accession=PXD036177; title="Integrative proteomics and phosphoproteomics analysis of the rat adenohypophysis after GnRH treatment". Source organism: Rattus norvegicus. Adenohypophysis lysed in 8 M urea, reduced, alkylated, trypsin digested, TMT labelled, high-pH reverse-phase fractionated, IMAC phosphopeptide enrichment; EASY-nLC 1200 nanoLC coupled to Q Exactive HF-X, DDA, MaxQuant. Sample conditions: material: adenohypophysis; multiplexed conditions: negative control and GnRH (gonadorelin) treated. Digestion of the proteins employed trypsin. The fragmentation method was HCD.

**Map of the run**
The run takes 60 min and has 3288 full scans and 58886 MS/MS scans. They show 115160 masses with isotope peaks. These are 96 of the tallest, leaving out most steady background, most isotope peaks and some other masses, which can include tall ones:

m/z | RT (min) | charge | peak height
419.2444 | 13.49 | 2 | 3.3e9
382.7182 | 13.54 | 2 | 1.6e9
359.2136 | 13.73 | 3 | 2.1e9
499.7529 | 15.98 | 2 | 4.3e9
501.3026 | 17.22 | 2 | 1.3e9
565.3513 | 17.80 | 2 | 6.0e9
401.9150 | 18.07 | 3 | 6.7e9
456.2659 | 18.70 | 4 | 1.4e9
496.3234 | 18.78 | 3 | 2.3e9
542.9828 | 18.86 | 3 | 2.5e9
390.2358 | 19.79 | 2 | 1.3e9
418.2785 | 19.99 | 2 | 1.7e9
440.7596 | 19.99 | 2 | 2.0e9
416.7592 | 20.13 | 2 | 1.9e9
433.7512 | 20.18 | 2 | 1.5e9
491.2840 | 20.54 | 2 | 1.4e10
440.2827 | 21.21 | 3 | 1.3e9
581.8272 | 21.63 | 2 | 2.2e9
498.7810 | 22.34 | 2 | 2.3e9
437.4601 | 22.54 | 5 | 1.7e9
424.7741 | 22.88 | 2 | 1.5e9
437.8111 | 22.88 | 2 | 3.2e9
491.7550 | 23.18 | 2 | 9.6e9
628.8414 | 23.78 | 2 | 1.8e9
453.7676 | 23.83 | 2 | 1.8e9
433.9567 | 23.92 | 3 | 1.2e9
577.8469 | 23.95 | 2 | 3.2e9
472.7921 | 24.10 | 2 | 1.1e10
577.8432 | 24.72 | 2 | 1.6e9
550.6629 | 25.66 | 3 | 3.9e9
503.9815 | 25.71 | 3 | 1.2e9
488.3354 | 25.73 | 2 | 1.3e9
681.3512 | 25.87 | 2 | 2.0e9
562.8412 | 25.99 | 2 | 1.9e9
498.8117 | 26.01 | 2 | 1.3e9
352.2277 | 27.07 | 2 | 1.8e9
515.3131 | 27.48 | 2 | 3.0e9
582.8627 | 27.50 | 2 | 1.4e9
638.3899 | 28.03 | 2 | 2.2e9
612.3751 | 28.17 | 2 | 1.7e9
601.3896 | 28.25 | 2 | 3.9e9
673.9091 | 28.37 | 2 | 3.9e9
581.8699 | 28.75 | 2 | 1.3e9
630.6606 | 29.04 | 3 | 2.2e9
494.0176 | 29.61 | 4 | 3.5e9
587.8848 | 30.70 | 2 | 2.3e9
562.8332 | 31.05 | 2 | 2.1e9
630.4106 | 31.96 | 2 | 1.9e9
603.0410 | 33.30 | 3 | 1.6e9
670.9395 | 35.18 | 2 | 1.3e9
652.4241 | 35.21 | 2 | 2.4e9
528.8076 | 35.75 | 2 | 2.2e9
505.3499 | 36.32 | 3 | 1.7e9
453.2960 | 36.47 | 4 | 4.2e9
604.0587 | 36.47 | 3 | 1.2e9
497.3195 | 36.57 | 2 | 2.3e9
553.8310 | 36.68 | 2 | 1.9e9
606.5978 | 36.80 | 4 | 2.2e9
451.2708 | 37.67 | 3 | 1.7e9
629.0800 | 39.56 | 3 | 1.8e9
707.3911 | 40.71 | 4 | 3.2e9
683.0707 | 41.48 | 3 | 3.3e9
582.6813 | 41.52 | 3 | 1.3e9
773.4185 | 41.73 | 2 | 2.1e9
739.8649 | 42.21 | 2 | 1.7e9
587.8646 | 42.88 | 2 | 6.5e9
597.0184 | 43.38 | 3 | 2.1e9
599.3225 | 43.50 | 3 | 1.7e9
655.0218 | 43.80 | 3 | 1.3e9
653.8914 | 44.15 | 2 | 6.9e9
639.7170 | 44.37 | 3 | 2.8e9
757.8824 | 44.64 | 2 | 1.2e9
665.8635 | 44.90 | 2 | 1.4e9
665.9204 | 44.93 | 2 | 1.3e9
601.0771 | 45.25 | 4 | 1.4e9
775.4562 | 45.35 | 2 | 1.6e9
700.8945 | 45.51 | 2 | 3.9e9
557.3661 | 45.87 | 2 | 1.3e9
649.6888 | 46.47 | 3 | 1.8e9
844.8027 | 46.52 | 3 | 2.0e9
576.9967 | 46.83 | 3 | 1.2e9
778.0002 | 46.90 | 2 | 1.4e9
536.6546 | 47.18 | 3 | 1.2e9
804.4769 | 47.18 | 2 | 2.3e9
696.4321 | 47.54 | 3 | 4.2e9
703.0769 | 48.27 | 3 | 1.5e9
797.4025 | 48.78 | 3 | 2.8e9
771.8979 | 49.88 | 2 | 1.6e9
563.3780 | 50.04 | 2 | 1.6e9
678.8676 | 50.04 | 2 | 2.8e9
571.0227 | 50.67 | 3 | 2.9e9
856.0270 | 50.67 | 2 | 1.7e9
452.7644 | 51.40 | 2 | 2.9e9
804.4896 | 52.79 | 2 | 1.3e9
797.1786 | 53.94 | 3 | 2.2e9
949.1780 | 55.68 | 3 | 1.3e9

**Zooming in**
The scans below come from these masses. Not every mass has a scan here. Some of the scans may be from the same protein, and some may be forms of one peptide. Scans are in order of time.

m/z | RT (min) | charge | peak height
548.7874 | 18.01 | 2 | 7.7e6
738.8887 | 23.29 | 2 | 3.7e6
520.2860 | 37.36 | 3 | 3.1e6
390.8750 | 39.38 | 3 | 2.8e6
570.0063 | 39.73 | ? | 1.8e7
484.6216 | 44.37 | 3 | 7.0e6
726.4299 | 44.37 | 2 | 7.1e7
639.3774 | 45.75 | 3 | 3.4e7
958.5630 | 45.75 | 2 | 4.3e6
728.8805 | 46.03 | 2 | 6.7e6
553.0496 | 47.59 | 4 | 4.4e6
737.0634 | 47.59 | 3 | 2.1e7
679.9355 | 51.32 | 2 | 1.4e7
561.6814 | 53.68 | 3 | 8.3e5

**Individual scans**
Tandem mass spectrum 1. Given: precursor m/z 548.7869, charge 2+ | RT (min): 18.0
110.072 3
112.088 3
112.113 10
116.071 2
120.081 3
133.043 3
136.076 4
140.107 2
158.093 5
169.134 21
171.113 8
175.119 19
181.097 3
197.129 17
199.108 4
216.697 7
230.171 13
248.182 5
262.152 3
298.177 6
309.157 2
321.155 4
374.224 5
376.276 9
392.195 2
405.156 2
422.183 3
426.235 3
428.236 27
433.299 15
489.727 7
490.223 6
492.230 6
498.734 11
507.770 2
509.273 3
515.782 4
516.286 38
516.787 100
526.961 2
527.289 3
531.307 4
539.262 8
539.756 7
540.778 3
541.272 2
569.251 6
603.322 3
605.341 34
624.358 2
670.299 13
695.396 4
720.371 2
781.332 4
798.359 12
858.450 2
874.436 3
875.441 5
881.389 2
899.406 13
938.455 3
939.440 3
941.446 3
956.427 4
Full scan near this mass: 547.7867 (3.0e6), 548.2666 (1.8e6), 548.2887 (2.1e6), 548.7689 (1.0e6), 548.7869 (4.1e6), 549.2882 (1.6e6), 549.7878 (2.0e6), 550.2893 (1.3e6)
Ion assignments: 175.119 y(1)+ +R, 605.341 y(5)+, 720.371 y(6)+ +D, 492.230 b(2)+ +(tmt)-M(ox)D, 158.093 y(1)-NH3+, 321.155 y(2)-NH3+, 392.195 y(3)-NH3+, 428.236 b(2)-CH4SO+, 624.358 b(4)-CH4SO+, 695.396 b(5)-CH4SO+, 858.450 b(6)-CH4SO+, 516.787 precursor-CH4SO++, 112.088 immonium R-NH3, 136.076 immonium Y, 230.171 cleaved tag
Peptide: (tmt)-M(ox)DPVAYR
Probability correct: 0.90
Source protein: Glutamine--tRNA ligase (Qars1, Q66H61)

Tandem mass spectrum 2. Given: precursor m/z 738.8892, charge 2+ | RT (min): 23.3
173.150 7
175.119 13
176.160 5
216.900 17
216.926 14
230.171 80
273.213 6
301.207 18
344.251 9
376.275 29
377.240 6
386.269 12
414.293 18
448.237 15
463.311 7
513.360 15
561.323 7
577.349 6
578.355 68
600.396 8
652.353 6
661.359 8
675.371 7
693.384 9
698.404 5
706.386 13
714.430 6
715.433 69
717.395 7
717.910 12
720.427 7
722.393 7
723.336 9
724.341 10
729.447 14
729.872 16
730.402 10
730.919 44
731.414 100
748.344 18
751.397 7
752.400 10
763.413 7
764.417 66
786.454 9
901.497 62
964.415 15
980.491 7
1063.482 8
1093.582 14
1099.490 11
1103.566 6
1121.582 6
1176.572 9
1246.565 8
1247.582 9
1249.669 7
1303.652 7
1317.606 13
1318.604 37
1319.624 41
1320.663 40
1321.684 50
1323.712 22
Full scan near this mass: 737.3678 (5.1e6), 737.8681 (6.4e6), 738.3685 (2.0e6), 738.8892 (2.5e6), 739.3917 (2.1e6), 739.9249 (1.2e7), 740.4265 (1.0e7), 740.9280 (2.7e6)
Ion assignments: 175.119 y(1)+ +R, 748.344 y(7)+, 964.415 y(9)+ +SE, 1063.482 y(10)+ +V, 1176.572 y(11)+ +L, 301.207 b(1)+ +(tmt)-A, 414.293 b(2)+ +L, 513.360 b(3)+ +V, 600.396 b(4)+ +S, 729.447 b(5)+ +E, 786.454 b(6)+ +G, 273.213 a(1)+, 729.872 precursor-H2O++, 230.171 cleaved tag
Peptide: (tmt)-ALVSEGPC(cam)TGTR
Probability correct: 0.90
Source protein: Erythrocyte membrane protein band 4.1-like 2 (Epb41l2, A0A0G2K162)

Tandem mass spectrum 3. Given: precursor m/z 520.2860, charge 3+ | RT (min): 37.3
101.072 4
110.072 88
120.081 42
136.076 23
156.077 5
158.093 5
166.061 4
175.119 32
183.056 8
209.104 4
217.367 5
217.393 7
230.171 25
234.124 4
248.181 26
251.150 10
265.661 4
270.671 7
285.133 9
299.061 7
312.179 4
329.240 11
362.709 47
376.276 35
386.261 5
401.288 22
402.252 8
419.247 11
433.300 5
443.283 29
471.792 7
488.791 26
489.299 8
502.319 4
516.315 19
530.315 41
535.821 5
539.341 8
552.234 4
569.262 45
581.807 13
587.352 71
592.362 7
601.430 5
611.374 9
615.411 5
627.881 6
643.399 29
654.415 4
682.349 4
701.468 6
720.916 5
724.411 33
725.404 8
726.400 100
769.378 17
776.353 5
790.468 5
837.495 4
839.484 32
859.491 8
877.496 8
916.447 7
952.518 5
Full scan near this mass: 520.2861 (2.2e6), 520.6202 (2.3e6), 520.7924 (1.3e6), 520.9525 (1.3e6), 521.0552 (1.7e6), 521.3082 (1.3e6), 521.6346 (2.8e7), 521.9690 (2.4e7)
Ion assignments: 175.119 y(1)+ +R, 312.179 y(2)+ +H, 569.262 y(4)+ +PC(cam), 285.133 y(4)++, 682.349 y(5)+ +L, 769.378 y(6)+ +S, 916.447 y(7)+ +F, 402.252 b(2)+ +(tmt)-TA, 530.315 b(3)+ +Q, 643.399 b(4)+ +L, 790.468 b(5)+ +F, 877.496 b(6)+ +S, 158.093 y(1)-NH3+, 552.234 y(4)-NH3+, 859.491 b(6)-H2O+, 502.319 a(3)+, 101.072 immonium Q, 110.072 immonium H, 120.081 immonium F, 230.171 cleaved tag
Peptide: (tmt)-TAQLFSLPC(cam)HR
Probability correct: 0.99
Source protein: Ataxin 1 like (Atxn1l, D3ZBC4)

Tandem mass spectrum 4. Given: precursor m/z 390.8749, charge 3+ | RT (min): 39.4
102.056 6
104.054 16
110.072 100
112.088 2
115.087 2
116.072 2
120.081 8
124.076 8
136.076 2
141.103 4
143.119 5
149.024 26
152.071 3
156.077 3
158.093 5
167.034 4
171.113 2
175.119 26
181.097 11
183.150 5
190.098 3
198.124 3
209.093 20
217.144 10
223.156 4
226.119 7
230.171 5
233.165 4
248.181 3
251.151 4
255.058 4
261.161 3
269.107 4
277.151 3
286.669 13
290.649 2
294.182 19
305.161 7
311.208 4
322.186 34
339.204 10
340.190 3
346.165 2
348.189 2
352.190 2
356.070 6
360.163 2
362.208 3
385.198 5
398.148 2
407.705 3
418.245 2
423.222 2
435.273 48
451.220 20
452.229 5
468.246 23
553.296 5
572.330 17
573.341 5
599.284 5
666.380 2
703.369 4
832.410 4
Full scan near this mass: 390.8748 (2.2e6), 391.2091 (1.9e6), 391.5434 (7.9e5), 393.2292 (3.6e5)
Ion assignments: no ion series assigned
Peptide: none found

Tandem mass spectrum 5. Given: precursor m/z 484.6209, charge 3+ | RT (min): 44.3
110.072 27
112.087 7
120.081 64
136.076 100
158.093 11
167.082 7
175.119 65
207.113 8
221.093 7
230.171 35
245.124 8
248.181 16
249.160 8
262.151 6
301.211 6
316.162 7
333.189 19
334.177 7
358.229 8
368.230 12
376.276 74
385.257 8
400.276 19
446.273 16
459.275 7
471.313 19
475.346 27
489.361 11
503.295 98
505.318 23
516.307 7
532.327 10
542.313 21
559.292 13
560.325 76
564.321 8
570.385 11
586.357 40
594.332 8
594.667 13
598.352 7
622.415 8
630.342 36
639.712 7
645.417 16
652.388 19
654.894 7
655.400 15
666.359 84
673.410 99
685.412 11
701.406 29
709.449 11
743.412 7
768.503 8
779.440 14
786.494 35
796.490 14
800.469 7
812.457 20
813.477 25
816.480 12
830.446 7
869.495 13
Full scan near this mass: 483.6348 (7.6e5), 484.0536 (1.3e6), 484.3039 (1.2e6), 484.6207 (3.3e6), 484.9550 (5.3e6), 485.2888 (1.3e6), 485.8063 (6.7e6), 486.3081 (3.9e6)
Ion assignments: 175.119 y(1)+ +R, 262.151 y(2)+ +S, 333.189 y(3)+ +A, 446.273 y(4)+ +L, 503.295 y(5)+ +G, 666.359 y(6)+ +Y, 779.440 y(7)+ +L, 301.211 b(1)+ +(tmt)-A, 459.275 b(3)+ +TG, 560.325 b(4)+ +T, 673.410 b(5)+ +L, 786.494 b(6)+ +L, 158.093 y(1)-NH3+, 245.124 y(2)-NH3+, 316.162 y(3)-NH3+, 542.313 b(4)-H2O+, 655.400 b(5)-H2O+, 532.327 a(4)+, 645.417 a(5)+, 221.093 YG internal, 334.177 LYG internal, 112.087 immonium R-NH3, 136.076 immonium Y, 230.171 cleaved tag
Peptide: (tmt)-ATGTLLYGLASR
Probability correct: 0.99
Source protein: Glutamine--tRNA ligase (Qars1, Q66H61)

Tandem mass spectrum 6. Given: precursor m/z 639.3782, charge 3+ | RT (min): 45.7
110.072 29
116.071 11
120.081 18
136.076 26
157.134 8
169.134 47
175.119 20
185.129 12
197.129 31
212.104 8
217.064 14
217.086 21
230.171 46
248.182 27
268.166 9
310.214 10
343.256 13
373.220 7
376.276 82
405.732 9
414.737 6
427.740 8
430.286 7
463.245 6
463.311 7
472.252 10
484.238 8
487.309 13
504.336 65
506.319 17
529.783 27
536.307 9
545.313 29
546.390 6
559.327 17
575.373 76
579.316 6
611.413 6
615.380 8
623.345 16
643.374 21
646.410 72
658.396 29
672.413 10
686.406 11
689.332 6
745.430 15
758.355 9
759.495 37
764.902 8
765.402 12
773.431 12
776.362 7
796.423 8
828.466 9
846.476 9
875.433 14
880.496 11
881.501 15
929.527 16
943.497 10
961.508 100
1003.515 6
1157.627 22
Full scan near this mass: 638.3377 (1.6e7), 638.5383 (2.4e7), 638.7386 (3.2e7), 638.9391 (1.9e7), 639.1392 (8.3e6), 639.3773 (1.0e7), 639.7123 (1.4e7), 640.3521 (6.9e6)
Ion assignments: 376.276 y(1)+ +K(tmt), 504.336 y(2)+ +Q, 575.373 y(3)+ +A, 646.410 y(4)+ +A, 759.495 y(5)+ +L, 686.406 y(11)++, 430.286 b(2)+ +(tmt)-SL, 545.313 b(3)+ +D, 658.396 b(4)+ +L, 745.430 b(5)+ +S, 846.476 b(6)+ +T, 961.508 b(7)+ +D, 1157.627 b(9)+ +PV, 487.309 y(2)-NH3+, 828.466 b(6)-H2O+, 943.497 b(7)-H2O+, 157.134 LA-CO internal, 169.134 PV-CO internal, 185.129 LA internal, 197.129 PV internal, 310.214 PVL internal, 230.171 cleaved tag
Peptide: (tmt)-SLDLSTDPVLAAQK(tmt)
Probability correct: 0.99
Source protein: Angiotensinogen (Agt, P01015)

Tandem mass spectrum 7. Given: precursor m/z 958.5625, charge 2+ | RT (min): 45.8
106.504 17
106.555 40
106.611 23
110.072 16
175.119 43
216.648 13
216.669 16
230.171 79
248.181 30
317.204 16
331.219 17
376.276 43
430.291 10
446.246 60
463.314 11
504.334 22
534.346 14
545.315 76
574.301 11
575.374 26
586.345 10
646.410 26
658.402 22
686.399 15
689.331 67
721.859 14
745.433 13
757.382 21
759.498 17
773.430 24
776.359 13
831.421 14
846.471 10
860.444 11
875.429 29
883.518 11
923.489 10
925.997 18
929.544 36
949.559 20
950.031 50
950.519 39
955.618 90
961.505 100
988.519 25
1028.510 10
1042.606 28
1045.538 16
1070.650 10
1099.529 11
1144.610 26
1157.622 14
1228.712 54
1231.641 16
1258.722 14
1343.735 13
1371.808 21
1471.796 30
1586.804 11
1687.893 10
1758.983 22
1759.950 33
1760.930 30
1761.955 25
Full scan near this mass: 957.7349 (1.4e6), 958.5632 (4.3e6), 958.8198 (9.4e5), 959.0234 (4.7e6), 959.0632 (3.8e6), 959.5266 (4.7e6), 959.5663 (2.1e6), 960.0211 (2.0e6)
The same neutral mass as scan 6, at another charge and at about the same time. Shared peaks include that scan's b(7)+, b(9)+, y(1)+, y(2)+, y(3)+, y(4)+, y(5)+ and y(11)++.
Ion assignments: 376.276 y(1)+ +K(tmt), 504.334 y(2)+ +Q, 575.374 y(3)+ +A, 646.410 y(4)+ +A, 759.498 y(5)+ +L, 955.618 y(7)+ +PV, 1070.650 y(8)+ +D, 586.345 y(9)++ +T, 1258.722 y(10)+ +S, 1371.808 y(11)+ +L, 686.399 y(11)++, 317.204 b(1)+ +(tmt)-S, 430.291 b(2)+ +L, 545.315 b(3)+ +D, 658.402 b(4)+ +L, 745.433 b(5)+ +S, 846.471 b(6)+ +T, 961.505 b(7)+ +D, 1157.622 b(9)+ +PV, 949.559 precursor-H2O++, 950.031 precursor-NH3++, 230.171 cleaved tag
Peptide: (tmt)-SLDLSTDPVLAAQK(tmt)
Probability correct: 0.99
Source protein: Angiotensinogen (Agt, P01015)
Likely also present: (tmt)-TDQDSVIGVSPAVMIR/2 at m/z 959.02, with 175.119 y(1)+, 446.246 b(2)+, 574.301 b(3)+, 689.331 b(4)+, 875.429 b(6)+, 988.519 b(7)+, 1042.606 y(10)+, 1045.538 b(8)+, 1144.610 b(9)+, 1228.712 y(12)+, 1231.641 b(10)+, 1343.735 y(13)+, 1471.796 y(14)+

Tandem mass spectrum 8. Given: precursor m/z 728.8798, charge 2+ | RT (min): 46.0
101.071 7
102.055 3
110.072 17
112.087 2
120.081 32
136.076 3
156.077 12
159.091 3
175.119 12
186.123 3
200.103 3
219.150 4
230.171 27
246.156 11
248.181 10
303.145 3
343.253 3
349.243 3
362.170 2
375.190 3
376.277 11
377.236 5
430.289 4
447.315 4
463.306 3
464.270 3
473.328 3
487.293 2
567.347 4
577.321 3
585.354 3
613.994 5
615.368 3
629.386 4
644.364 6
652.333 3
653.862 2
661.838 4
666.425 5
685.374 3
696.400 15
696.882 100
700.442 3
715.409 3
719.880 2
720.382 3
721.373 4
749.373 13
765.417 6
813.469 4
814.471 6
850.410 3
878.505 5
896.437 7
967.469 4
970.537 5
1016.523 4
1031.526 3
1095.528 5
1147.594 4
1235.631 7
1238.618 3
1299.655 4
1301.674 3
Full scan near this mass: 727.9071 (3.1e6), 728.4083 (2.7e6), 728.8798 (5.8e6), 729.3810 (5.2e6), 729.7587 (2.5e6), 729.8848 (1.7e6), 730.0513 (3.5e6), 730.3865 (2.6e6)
Ion assignments: 175.119 y(1)+ +R, 246.156 y(2)+ +A, 377.236 b(1)+ +(tmt)-F, 464.270 b(2)+ +S, 652.333 b(4)+ +MG, 765.417 b(5)+ +L, 878.505 b(6)+ +L, 1016.523 y(10)-CH4SO+, 349.243 a(1)+, 696.882 precursor-CH4SO++, 719.880 precursor-H2O++, 102.055 immonium E, 112.087 immonium R-NH3, 120.081 immonium F, 230.171 cleaved tag, 720.382 precursor-H2O++ isotope
Peptide: (tmt)-FSMGLLM(ox)GEAR
Probability correct: 0.99
Source protein: Glutamine--tRNA ligase (Qars1, Q66H61)

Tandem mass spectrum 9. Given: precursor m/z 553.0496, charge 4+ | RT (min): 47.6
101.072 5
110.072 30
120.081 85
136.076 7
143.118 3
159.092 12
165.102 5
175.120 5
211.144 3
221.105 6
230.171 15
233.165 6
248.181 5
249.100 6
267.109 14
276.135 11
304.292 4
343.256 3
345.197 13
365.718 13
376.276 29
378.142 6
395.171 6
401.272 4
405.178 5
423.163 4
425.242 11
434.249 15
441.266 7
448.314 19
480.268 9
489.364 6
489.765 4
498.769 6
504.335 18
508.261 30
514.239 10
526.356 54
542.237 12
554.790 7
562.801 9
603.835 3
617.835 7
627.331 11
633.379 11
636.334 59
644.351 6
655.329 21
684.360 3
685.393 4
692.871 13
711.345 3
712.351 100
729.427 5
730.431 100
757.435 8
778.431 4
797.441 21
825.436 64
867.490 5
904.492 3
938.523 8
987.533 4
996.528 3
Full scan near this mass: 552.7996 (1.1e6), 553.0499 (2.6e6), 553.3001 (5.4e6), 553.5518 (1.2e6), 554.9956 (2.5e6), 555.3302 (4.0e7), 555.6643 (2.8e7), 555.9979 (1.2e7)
Ion assignments: 376.276 y(1)+ +K(tmt), 504.335 y(2)+ +Q, 633.379 y(3)+ +E, 730.431 y(4)+ +P, 365.718 y(4)++, 867.490 y(5)+ +H, 434.249 y(5)++, 996.528 y(6)+ +E, 498.769 y(6)++, 562.801 y(7)++ +Q, 636.334 y(8)++ +F, 692.871 y(9)++ +I, 345.197 b(1)+ +(tmt)-D, 508.261 b(2)+ +Y, 655.329 b(3)+ +F, 712.351 b(4)+ +G, 825.436 b(5)+ +L, 938.523 b(6)+ +I, 425.242 y(5)-H2O++, 489.765 y(6)-H2O++, 684.360 y(9)-NH3++, 480.268 a(2)+, 627.331 a(3)+, 797.441 a(5)+, 249.100 EH-H2O internal, 267.109 EH internal, 276.135 FQ internal, 395.171 QEH internal, 405.178 FQE internal, 542.237 FQEH internal, 101.072 immonium Q, 110.072 immonium H, 120.081 immonium F, 136.076 immonium Y, 230.171 cleaved tag
Peptide: (tmt)-DYFGLIFQEHPEQK(tmt)
Probability correct: 0.99
Source protein: Erythrocyte membrane protein band 4.1-like 2 (Epb41l2, A0A0G2K162)

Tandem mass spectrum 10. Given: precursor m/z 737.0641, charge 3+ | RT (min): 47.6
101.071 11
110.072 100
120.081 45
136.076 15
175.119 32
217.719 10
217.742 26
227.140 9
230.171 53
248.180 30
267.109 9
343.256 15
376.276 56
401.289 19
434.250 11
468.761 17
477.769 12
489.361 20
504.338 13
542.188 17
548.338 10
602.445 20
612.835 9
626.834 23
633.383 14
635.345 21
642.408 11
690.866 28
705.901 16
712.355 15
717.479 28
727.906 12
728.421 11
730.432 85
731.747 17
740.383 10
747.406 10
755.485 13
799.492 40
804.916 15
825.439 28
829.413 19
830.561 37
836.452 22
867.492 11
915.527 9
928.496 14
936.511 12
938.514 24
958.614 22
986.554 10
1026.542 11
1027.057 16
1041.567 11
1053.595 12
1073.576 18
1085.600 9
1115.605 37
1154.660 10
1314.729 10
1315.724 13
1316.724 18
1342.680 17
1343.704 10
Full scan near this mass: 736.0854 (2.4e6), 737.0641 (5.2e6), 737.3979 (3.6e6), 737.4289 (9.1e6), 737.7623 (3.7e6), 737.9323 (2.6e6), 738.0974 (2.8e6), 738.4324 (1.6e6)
The same neutral mass as scan 9, in a different charge state and at about the same time. The peaks in common include that scan's b(5)+, b(6)+, y(1)+, y(2)+, y(3)+, y(4)+, y(5)+ and y(5)++.
Ion assignments: 376.276 y(1)+ +K(tmt), 504.338 y(2)+ +Q, 633.383 y(3)+ +E, 730.432 y(4)+ +P, 867.492 y(5)+ +H, 434.250 y(5)++, 712.355 b(4)+, 825.439 b(5)+ +L, 938.514 b(6)+ +I, 1085.600 b(7)+ +F, 1342.680 b(9)+ +QE, 740.383 b(10)++ +H, 101.071 immonium Q, 110.072 immonium H, 120.081 immonium F, 136.076 immonium Y, 230.171 cleaved tag
Peptide: (tmt)-DYFGLIFQEHPEQK(tmt)
Probability correct: 0.99
Source protein: Erythrocyte membrane protein band 4.1-like 2 (Epb41l2, A0A0G2K162)

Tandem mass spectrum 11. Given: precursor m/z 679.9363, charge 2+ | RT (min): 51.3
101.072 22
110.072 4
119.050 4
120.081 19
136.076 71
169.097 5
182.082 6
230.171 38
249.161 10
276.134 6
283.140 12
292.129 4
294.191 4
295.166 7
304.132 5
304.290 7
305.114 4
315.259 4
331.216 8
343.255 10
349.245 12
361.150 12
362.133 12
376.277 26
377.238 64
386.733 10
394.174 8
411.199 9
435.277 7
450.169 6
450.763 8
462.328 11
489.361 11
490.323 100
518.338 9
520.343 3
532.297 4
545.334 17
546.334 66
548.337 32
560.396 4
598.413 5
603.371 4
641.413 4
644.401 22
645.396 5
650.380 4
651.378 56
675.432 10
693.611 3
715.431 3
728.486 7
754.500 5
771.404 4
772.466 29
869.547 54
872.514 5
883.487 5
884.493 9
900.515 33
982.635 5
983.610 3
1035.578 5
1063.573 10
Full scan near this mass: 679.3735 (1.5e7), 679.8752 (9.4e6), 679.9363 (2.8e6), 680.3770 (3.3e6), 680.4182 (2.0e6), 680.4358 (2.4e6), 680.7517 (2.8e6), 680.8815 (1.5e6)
Ion assignments: 376.277 y(1)+ +K(tmt), 489.361 y(2)+ +L, 675.432 y(3)+ +W, 869.547 y(5)+ +PP, 435.277 y(5)++, 982.635 y(6)+ +I, 377.238 b(1)+ +(tmt)-F, 490.323 b(2)+ +I, 983.610 b(6)+, 349.245 a(1)+, 462.328 a(2)+, 120.081 immonium F, 230.171 cleaved tag
Peptide: (tmt)-FIPPWLK(tmt)
Probability correct: 0.95
Source protein: Erythrocyte membrane protein band 4.1-like 2 (Epb41l2, A0A0G2K162)

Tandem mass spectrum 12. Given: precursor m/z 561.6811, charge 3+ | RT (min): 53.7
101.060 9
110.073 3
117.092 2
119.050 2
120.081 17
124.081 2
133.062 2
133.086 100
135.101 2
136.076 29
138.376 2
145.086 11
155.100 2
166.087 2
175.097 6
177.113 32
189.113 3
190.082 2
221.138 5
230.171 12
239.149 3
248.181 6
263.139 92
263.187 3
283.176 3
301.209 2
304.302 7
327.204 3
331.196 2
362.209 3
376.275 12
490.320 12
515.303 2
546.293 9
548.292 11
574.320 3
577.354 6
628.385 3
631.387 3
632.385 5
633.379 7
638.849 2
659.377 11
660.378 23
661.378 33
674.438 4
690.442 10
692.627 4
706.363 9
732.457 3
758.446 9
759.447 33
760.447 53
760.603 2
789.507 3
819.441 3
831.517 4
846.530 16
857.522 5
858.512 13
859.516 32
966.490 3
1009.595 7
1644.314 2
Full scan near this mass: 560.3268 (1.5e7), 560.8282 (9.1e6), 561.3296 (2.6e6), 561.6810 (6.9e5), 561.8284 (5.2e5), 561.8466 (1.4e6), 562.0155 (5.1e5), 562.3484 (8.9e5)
Ion assignments: 376.275 y(1)+ +K(tmt), 490.320 y(2)+ +N, 674.438 y(4)+ +IA, 577.354 b(3)+ +(tmt)-LSF, 690.442 b(4)+ +L, 789.507 b(5)+ +V, 846.530 b(6)+ +G, 1009.595 b(7)+ +Y, 120.081 immonium F, 136.076 immonium Y, 230.171 cleaved tag
Peptide: (tmt)-LSFLVGYIANK(tmt)
Probability correct: 0.99
Source protein: Glutamine--tRNA ligase (Qars1, Q66H61)

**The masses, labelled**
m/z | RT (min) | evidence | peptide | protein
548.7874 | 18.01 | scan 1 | (tmt)-M(ox)DPVAYR | Qars1
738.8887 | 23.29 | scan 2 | (tmt)-ALVSEGPC(cam)TGTR | Epb41l2
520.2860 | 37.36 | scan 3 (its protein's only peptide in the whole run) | (tmt)-TAQLFSLPC(cam)HR | Atxn1l (rests on one peptide)
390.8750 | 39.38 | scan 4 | not assigned | -
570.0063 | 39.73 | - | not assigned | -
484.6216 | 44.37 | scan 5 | (tmt)-ATGTLLYGLASR | Qars1
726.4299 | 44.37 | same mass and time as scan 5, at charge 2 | (tmt)-ATGTLLYGLASR | Qars1
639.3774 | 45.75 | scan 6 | (tmt)-SLDLSTDPVLAAQK(tmt) | Agt
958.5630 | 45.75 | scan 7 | (tmt)-SLDLSTDPVLAAQK(tmt) | Agt
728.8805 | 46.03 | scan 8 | (tmt)-FSMGLLM(ox)GEAR | Qars1
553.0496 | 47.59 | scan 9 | (tmt)-DYFGLIFQEHPEQK(tmt) | Epb41l2
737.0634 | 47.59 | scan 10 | (tmt)-DYFGLIFQEHPEQK(tmt) | Epb41l2
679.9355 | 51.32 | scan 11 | (tmt)-FIPPWLK(tmt) | Epb41l2
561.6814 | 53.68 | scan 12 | (tmt)-LSFLVGYIANK(tmt) | Qars1

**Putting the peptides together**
- Scans 1, 5, 8 and 12: 4 peptides of Glutamine--tRNA ligase (Qars1, Q66H61). These scans cover residues 51-62, 69-79, 144-154 and 413-419 of its 775 residues.
- Scans 2, 9, 10 and 11: 3 peptides of Erythrocyte membrane protein band 4.1-like 2 (Epb41l2, A0A0G2K162). These scans cover residues 77-83, 252-265 and 710-721 of its 1048 residues.